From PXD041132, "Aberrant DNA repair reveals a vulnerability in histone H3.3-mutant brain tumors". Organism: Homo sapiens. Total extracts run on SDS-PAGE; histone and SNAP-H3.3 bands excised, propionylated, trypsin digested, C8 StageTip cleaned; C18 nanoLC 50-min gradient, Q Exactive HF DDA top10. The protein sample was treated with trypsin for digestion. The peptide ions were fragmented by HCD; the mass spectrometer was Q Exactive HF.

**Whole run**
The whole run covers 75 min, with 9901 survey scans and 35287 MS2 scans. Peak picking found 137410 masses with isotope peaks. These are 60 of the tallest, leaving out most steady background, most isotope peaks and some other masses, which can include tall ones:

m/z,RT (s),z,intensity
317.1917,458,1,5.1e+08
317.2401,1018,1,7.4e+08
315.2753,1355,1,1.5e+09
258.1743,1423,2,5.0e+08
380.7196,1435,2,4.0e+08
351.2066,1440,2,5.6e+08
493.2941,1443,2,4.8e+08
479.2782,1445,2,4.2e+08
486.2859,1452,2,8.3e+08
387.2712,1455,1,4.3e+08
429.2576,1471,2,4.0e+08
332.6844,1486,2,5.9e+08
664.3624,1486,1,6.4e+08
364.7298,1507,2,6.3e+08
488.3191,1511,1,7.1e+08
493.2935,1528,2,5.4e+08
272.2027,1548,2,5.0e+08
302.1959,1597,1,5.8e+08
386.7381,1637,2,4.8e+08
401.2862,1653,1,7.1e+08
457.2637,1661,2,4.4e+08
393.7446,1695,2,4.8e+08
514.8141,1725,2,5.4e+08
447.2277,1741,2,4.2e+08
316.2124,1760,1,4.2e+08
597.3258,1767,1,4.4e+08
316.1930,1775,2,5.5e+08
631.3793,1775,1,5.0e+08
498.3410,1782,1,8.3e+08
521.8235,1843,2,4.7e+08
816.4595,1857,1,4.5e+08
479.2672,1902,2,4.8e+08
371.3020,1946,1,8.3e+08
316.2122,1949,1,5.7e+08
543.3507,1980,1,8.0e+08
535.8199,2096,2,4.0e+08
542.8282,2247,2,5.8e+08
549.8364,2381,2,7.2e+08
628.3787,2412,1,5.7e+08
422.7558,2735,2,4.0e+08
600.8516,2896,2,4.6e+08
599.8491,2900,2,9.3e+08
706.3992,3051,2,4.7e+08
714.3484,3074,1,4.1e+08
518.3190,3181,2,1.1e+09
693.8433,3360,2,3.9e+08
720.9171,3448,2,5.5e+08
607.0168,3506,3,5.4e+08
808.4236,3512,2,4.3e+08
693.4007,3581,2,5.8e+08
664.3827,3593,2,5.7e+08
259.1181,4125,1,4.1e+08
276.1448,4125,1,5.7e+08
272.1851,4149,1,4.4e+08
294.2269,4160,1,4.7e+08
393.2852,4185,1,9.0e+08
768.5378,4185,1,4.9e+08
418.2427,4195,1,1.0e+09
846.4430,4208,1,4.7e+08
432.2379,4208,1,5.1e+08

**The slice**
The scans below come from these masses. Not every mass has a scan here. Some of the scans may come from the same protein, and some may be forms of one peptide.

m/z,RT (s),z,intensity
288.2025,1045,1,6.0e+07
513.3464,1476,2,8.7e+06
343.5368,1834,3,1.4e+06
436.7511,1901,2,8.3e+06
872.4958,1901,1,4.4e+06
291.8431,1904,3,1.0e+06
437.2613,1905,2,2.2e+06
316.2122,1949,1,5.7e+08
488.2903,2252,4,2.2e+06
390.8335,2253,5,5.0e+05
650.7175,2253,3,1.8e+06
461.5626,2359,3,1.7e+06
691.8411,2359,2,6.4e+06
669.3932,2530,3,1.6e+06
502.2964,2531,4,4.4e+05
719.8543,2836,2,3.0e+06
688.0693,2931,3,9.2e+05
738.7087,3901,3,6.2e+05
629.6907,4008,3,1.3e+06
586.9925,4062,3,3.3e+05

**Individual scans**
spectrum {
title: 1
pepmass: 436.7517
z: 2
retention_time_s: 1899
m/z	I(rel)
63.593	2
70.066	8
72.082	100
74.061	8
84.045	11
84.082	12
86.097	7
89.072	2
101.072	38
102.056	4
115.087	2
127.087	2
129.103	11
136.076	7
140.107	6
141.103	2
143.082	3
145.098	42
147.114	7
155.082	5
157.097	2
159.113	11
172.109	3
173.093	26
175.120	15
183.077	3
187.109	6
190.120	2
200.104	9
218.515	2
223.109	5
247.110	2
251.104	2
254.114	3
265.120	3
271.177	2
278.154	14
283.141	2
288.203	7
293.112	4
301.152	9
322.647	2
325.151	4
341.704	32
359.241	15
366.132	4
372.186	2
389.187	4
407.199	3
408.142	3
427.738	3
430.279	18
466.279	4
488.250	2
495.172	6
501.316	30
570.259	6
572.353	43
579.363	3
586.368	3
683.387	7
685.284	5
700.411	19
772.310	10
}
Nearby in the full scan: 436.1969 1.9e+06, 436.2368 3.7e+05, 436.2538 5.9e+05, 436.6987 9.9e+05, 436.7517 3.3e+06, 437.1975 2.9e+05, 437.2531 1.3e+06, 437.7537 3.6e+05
Ions assigned: 74.061 a1; 84.045 Q-NH3 immonium; 86.097 L/I immonium; 101.072 Q immonium; 115.087 internal AA-CO; 143.082 internal AA; 145.098 a2; 155.082 b2-H2O; 172.109 internal AQ-CO; 173.093 b2; 175.120 y1; 200.104 internal AQ; 271.177 y2-NH3; 283.141 b3-H2O; 288.203 y2; 301.152 b3; 359.241 y3; 372.186 b4; 430.279 y4; 501.316 y5; 572.353 y6; 683.387 y7-NH3; 700.411 y7
Ranking:
1. TAQAAAALR | near certain

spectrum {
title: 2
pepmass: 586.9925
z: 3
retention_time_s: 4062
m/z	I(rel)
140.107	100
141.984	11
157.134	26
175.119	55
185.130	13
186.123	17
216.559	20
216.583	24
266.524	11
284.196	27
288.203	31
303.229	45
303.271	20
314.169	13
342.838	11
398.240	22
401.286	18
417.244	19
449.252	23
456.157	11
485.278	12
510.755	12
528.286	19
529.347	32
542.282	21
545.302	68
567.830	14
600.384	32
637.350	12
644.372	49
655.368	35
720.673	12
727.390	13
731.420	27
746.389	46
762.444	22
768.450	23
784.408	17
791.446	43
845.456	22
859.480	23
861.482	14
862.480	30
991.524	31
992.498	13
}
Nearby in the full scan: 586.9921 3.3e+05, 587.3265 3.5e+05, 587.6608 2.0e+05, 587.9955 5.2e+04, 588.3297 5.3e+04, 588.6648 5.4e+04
Ions assigned: 175.119 y1; 284.196 b2; 288.203 y2; 314.169 internal K(prop)E; 417.244 y3; 449.252 b7 2+; 542.282 b4; 545.302 y4; 637.350 b5-H2O; 644.372 y5; 655.368 b5; 727.390 b12-H2O 2+; 768.450 b6; 791.446 y6; 845.456 y7-NH3; 862.480 y7; 991.524 y8
Ranking:
1. VK(prop)EEIIEAFVQELR | very likely

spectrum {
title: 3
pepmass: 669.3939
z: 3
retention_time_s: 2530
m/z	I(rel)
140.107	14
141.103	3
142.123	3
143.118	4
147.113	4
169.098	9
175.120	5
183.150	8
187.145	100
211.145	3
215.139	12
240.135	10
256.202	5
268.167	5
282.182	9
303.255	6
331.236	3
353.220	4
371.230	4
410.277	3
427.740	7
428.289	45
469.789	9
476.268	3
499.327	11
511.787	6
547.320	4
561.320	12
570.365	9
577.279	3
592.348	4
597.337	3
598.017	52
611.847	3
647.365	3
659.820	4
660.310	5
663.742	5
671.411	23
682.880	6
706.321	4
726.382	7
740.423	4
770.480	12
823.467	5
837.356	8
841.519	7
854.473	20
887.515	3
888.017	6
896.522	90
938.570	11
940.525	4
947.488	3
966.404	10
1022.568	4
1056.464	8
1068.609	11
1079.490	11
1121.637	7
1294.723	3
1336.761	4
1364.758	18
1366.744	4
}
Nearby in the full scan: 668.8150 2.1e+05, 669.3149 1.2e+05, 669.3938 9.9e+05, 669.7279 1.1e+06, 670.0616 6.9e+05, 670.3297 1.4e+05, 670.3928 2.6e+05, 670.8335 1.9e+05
Ions assigned: 141.103 internal PA-CO; 147.113 y1; 169.098 internal PA; 183.150 internal IP-CO; 187.145 a2; 211.145 internal IP; 215.139 b2; 240.135 internal AAP; 268.167 internal PAV; 282.182 internal PK(prop); 331.236 y2; 353.220 internal APK(prop); 410.277 y3-H2O; 428.289 y3; 469.789 y9 2+; 499.327 y4; 570.365 y5; 597.337 internal PITRE; 598.017 y16 3+; 671.411 y6; 726.382 internal PITREE; 770.480 y7; 841.519 y8; 887.515 y16-H2O 2+; 888.017 y16-NH3 2+; 896.522 y16 2+; 938.570 y9; 1068.609 b9
Ranking:
1. TIPITREEKPAVTAAPK(prop)K | very likely

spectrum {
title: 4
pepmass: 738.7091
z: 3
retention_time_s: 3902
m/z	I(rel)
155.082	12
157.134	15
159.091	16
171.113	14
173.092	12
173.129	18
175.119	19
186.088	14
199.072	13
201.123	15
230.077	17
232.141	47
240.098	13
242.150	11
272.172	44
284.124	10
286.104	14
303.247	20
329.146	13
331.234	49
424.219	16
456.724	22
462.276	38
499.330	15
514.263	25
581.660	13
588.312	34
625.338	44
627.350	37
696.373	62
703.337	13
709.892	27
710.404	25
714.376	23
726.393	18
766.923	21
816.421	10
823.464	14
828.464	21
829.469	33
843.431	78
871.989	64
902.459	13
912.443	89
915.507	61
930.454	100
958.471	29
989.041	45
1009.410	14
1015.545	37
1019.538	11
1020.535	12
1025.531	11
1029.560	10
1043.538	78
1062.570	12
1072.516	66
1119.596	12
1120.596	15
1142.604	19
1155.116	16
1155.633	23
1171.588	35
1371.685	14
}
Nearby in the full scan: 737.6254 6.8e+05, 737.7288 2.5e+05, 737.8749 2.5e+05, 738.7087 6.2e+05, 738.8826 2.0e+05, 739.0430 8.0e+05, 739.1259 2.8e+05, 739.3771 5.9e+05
Ions assigned: 173.129 internal LS-CO; 201.123 internal LS; 230.077 internal ND; 329.146 internal VND; 331.234 y2; 456.724 b8-H2O 2+; 462.276 y3; 514.263 b4; 625.338 y4; 627.350 b5; 696.373 y5; 714.376 b6; 843.431 b7; 902.459 a8; 912.443 b8-H2O; 930.454 b8; 958.471 y7; 1015.545 a9; 1025.531 b9-H2O; 1043.538 b9; 1072.516 y8; 1142.604 b10; 1171.588 y9; 1371.685 b12
Ranking:
1. RLEDLSESIVNDFAYMK(prop)K | very likely

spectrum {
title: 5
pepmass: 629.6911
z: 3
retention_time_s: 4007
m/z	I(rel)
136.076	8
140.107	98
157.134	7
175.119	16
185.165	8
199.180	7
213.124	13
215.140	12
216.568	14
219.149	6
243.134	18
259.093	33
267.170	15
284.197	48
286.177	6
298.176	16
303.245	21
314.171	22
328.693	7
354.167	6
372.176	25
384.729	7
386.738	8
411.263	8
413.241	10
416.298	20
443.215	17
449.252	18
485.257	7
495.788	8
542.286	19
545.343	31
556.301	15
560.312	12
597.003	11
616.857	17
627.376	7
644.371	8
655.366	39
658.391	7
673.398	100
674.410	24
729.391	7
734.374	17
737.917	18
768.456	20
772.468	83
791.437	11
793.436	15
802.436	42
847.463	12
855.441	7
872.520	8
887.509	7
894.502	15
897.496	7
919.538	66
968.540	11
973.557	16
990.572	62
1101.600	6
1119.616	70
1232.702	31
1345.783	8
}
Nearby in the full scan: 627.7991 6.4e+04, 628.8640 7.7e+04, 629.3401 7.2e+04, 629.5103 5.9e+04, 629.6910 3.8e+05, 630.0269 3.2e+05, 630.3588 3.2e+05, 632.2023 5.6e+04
Compared with scan 2, this peptide measures about 128.10 Da heavier. Shared peaks include that scan's b2, b4, b5, b6 and b7 2+. Moved by the same mass: scan 2's y2 to 416.298 (y3 here), y3 to 545.343 (y4 here), y4 to 673.398 (y5 here), y5 to 772.468 (y6 here), y6 to 919.538 (y7 here).
Ions assigned: 215.140 internal EI-CO; 243.134 internal EI; 259.093 internal EE; 267.170 b2-NH3; 284.197 b2; 286.177 internal K(prop)E-CO; 314.171 internal K(prop)E; 328.693 y5-NH3 2+; 354.167 internal EEI-H2O; 372.176 internal EEI; 384.729 b6 2+; 386.738 y6 2+; 413.241 b3; 416.298 y3; 443.215 internal K(prop)EE; 449.252 b7 2+; 495.788 y8 2+; 542.286 b4; 545.343 y4; 556.301 internal K(prop)EEI; 560.312 y9 2+; 616.857 y10 2+; 627.376 a5; 655.366 b5; 673.398 y5; 737.917 y12 2+; 768.456 b6; 772.468 y6; 793.436 y13-H2O 2+; 802.436 y13 2+; 894.502 y14 2+; 897.496 b7; 919.538 y7; 968.540 b8; 973.557 y8-NH3; 990.572 y8; 1101.600 y9-H2O; 1119.616 y9; 1232.702 y10; 1345.783 y11
Ranking:
1. VK(prop)EEIIEAFVQELRK | very likely

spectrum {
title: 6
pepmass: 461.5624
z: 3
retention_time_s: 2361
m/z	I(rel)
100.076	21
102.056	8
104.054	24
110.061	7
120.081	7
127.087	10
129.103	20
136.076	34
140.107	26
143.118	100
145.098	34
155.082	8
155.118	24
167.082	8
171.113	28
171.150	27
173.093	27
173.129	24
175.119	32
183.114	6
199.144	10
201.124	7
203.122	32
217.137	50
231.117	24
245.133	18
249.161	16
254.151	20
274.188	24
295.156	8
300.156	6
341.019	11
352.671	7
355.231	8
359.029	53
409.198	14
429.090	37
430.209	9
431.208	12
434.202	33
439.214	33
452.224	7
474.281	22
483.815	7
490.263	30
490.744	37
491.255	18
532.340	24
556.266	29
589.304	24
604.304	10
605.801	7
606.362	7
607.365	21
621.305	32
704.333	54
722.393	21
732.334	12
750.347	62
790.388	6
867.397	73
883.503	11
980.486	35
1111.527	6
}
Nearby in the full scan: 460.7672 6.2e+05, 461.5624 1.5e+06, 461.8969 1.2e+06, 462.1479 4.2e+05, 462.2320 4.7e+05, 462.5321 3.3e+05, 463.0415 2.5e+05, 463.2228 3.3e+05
Ions assigned: 104.054 M immonium; 136.076 Y immonium; 145.098 a2; 155.082 b2-H2O; 173.093 b2; 175.119 y1; 254.151 b3-H2O; 295.156 y5 2+; 352.671 y6 2+; 434.202 y7 2+; 474.281 y4; 490.744 y8 2+; 556.266 y9 2+; 589.304 y5; 605.801 y10 2+; 704.333 y6; 867.397 y7; 980.486 y8; 1111.527 y9
Ranking:
1. ATVMLYDDGNKR | near certain

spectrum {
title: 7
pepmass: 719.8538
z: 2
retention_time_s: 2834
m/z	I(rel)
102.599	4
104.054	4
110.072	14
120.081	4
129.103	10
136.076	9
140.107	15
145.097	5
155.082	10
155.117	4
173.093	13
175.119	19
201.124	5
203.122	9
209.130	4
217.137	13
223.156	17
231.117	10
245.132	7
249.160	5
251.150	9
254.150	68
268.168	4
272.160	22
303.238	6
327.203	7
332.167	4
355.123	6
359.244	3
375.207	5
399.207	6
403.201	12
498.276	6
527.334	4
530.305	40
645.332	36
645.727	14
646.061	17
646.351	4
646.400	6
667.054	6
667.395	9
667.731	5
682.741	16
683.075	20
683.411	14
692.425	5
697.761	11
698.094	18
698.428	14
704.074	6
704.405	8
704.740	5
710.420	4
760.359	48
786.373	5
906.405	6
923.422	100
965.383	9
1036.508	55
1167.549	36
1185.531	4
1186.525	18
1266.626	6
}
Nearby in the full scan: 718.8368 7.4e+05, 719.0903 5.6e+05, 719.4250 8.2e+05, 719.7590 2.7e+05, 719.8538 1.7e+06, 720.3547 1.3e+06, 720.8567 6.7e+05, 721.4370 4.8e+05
Against scan 6, the neutral mass is about 56.03 Da heavier. Recurring here: scan 6's b2 and y1. Shifted by that mass: that scan's y4 to 530.305, y5 to 645.332, y6 to 760.359, y7 to 923.422, y8 to 1036.508.
Ions assigned: 104.054 M immonium; 136.076 Y immonium; 145.097 a2; 155.082 b2-H2O; 173.093 b2; 175.119 y1; 201.124 internal TV; 203.122 internal VM-CO; 217.137 internal ML-CO; 231.117 internal VM; 245.132 internal ML; 254.150 b3-H2O; 272.160 b3; 332.167 internal TVM; 359.244 y2; 375.207 a4; 403.201 b4; 498.276 b5-H2O; 530.305 y4; 645.332 y5; 760.359 y6; 906.405 y7-NH3; 923.422 y7; 1036.508 y8; 1167.549 y9; 1266.626 y10
Ranking:
1. ATVMLYDDGNK(prop)R | very likely

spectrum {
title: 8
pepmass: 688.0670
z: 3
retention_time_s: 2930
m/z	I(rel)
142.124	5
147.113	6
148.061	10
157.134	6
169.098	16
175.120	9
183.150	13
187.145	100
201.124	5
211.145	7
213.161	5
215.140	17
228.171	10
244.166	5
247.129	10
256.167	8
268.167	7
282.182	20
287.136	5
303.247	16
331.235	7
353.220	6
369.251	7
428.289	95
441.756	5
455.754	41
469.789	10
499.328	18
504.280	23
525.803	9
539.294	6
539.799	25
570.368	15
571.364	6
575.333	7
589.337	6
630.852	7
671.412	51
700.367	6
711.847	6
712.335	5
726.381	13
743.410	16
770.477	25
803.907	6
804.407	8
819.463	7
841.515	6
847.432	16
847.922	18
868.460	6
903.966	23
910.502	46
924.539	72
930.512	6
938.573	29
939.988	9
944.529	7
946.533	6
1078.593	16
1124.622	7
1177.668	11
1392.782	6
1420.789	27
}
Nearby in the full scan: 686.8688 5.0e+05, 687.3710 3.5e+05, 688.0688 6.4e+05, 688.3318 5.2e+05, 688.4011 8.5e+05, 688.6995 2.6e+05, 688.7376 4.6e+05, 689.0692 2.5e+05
Relative to scan 3, the neutral mass is about 56.02 Da heavier. Shared peaks include that scan's y3, y4, y5, y6, y7, y8, y9 and y9 2+. Moved by the same mass, divided by the ion's charge: that scan's b9 to 1124.622, y16 2+ to 924.539.
Ions assigned: 147.113 y1; 169.098 internal PA; 183.150 internal IP-CO; 187.145 a2; 201.124 internal VT; 211.145 internal IP; 215.140 b2; 268.167 internal PAV; 282.182 internal K(prop)P; 331.235 y2; 353.220 internal K(prop)PA; 428.289 y3; 469.789 y9 2+; 499.328 y4; 570.368 y5; 671.412 y6; 726.381 internal PITREE; 770.477 y7; 819.463 y14 2+; 841.515 y8; 924.539 y16 2+; 938.573 y9; 1124.622 b9
Ranking:
1. TIPITREEK(prop)PAVTAAPK(prop)K | very likely

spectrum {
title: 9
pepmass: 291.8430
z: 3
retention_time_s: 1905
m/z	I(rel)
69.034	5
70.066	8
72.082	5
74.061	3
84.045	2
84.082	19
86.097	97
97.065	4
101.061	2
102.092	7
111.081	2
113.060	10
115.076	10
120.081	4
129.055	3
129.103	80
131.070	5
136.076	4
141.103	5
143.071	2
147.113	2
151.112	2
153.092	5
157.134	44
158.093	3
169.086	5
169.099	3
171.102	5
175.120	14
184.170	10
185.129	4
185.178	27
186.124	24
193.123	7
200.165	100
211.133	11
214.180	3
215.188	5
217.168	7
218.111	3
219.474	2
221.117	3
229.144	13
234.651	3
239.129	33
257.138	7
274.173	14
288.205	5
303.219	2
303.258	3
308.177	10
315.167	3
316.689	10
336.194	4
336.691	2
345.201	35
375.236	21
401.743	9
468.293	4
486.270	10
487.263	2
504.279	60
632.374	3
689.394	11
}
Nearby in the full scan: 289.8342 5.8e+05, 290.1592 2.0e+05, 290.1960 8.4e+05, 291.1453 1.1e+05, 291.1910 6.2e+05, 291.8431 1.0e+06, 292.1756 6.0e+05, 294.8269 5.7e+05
Ions assigned: 84.045 E-H2O immonium; 84.082 K-NH3 immonium; 86.097 L/I immonium; 157.134 a2; 158.093 y1-NH3; 175.120 y1; 185.129 b2; 186.124 internal GK; 288.205 y2; 308.177 y5-NH3 2+; 315.167 internal GKE; 316.689 y5 2+; 336.194 y6-H2O 2+; 336.691 y6-NH3 2+; 345.201 y6 2+; 375.236 y3; 401.743 y7 2+; 486.270 y4-H2O; 504.279 y4; 632.374 y5; 689.394 y6
Ranking:
1. ALGKESLR | near certain

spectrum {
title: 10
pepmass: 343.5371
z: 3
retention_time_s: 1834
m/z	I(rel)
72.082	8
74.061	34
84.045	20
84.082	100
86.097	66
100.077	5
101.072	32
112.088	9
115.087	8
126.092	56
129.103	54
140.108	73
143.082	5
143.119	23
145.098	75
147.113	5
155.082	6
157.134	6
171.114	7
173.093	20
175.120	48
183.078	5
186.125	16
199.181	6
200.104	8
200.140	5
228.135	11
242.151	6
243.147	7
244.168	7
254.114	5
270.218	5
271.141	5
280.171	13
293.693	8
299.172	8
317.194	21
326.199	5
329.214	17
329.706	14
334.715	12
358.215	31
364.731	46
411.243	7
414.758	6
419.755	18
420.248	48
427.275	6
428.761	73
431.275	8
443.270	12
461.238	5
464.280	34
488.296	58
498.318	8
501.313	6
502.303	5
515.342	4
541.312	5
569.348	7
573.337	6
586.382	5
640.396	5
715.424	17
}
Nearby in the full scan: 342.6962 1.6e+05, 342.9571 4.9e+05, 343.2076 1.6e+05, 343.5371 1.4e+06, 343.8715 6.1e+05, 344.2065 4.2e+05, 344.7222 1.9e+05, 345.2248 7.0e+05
Compared with scan 1, the neutral mass is about 156.10 Da heavier. Shared peaks include that scan's b2 and y1. Moved by the same mass: that scan's y3 to 515.342 (y4 here), y4 to 586.382 (y5 here).
Ions assigned: 74.061 a1; 84.045 Q-NH3 immonium; 86.097 L/I immonium; 101.072 Q immonium; 112.088 R-NH3 immonium; 115.087 internal AA-CO; 143.082 internal AA; 145.098 a2; 155.082 b2-H2O; 173.093 b2; 175.120 y1; 200.104 internal AQ; 271.141 internal AQA; 293.693 y5 2+; 329.214 y6 2+; 364.731 y7 2+; 420.248 y8-NH3 2+; 427.275 y3-NH3; 428.761 y8 2+; 464.280 y9 2+; 498.318 y4-NH3; 515.342 y4; 569.348 y5-NH3; 586.382 y5; 640.396 y6-NH3
Ranking:
1. TAQAAAALRR | near certain

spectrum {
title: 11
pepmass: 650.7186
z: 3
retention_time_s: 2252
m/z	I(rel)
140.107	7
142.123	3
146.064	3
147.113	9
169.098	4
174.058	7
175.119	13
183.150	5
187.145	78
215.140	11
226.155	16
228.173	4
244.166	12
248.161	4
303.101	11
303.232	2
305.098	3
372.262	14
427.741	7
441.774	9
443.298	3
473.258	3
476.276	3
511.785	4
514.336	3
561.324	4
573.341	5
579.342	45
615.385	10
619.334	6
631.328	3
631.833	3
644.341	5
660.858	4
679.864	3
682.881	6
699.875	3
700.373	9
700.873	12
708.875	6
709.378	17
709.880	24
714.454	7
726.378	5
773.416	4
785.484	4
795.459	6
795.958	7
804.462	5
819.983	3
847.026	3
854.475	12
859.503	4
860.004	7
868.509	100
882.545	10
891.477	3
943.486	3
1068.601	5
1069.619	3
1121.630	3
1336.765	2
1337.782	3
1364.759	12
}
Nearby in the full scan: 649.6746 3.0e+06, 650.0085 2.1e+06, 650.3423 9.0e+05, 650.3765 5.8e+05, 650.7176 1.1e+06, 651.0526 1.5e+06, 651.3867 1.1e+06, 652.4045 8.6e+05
Compared with scan 3, the neutral mass is about 56.03 Da lighter. The peaks in common include scan 3's b2, b9 and y1. Moved by the same mass: that scan's y3 to 372.262, y4 to 443.298, y5 to 514.336, y6 to 615.385, y7 to 714.454.
Ions assigned: 147.113 y1; 169.098 internal PA; 187.145 a2; 215.140 b2; 226.155 internal KP; 372.262 y3; 441.774 y9 2+; 443.298 y4; 514.336 y5; 579.342 y16 3+; 615.385 y6; 714.454 y7; 726.378 internal PITREE; 785.484 y8; 819.983 y15 2+; 859.503 y16-H2O 2+; 860.004 y16-H2O 2+ isotope; 868.509 y16 2+; 882.545 y9; 1068.601 b9
Ranking:
1. TIPITREEKPAVTAAPKK | near certain

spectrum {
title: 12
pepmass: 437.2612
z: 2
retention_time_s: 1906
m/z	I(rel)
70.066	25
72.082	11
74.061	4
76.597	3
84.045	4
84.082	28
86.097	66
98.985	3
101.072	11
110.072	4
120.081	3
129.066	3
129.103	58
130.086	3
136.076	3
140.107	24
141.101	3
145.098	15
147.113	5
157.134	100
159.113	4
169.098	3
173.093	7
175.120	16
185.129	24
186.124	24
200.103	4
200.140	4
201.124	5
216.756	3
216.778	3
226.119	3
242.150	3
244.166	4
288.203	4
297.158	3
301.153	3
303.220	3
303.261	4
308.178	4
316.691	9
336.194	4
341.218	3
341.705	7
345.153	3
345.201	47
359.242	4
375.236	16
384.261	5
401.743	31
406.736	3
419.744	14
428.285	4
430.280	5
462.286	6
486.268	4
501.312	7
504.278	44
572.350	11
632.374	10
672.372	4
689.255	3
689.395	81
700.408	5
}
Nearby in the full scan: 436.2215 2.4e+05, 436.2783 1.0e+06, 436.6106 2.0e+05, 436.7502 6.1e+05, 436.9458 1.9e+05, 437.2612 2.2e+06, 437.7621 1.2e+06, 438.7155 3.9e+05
The same neutral mass as scan 9, in a different charge state and at about the same time. Recurring here: that scan's y2, y3, y4, y5, y5 2+, y6, y6 2+ and y7 2+.
Ions assigned: 84.045 E-H2O immonium; 84.082 K-NH3 immonium; 86.097 L/I immonium; 157.134 a2; 175.120 y1; 185.129 b2; 186.124 internal GK; 201.124 internal SL; 242.150 b3; 288.203 y2; 308.178 y5-NH3 2+; 316.691 y5 2+; 336.194 y6-H2O 2+; 345.201 y6 2+; 375.236 y3; 401.743 y7 2+; 486.268 y4-H2O; 504.278 y4; 632.374 y5; 672.372 y6-NH3; 689.395 y6
Ranking:
1. ALGKESLR | near certain
Looks chimeric with: TAQAAAALR (2+), giving 173.093 b2; 301.153 b3; 359.242 y3; 430.280 y4; 501.312 y5; 572.350 y6; 700.408 y7

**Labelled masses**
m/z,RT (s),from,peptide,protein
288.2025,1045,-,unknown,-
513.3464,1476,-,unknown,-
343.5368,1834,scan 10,TAQAAAALRR,GALK1
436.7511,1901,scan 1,TAQAAAALR,GALK1
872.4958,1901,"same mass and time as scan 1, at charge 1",TAQAAAALR,GALK1
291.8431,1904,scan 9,ALGKESLR,GALK1
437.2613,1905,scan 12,ALGKESLR,GALK1
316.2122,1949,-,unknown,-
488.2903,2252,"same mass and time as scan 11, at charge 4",TIPITREEKPAVTAAPKK,CRYAB
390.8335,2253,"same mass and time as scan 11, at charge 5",TIPITREEKPAVTAAPKK,CRYAB
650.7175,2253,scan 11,TIPITREEKPAVTAAPKK,CRYAB
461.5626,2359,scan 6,ATVMLYDDGNKR,VASP
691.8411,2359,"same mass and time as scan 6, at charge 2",ATVMLYDDGNKR,VASP
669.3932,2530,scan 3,TIPITREEKPAVTAAPK(prop)K,CRYAB
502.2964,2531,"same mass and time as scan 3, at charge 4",TIPITREEKPAVTAAPK(prop)K,CRYAB
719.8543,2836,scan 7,ATVMLYDDGNK(prop)R,VASP
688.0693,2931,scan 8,TIPITREEK(prop)PAVTAAPK(prop)K,CRYAB
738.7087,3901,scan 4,RLEDLSESIVNDFAYMK(prop)K,TMED10
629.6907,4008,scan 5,VK(prop)EEIIEAFVQELRK,VASP
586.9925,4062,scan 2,VK(prop)EEIIEAFVQELR,VASP

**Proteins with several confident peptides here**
- Scans 1, 9, 10 and 12: 3 peptides of Galactokinase (GALK1, P51570). These scans cover residues 249-256 and 288-297 of its 392 residues.
- Scans 2, 5, 6 and 7: 3 peptides of Vasodilator-stimulated phosphoprotein (VASP, P50552). These scans cover residues 11-22 and 362-376 of its 380 residues.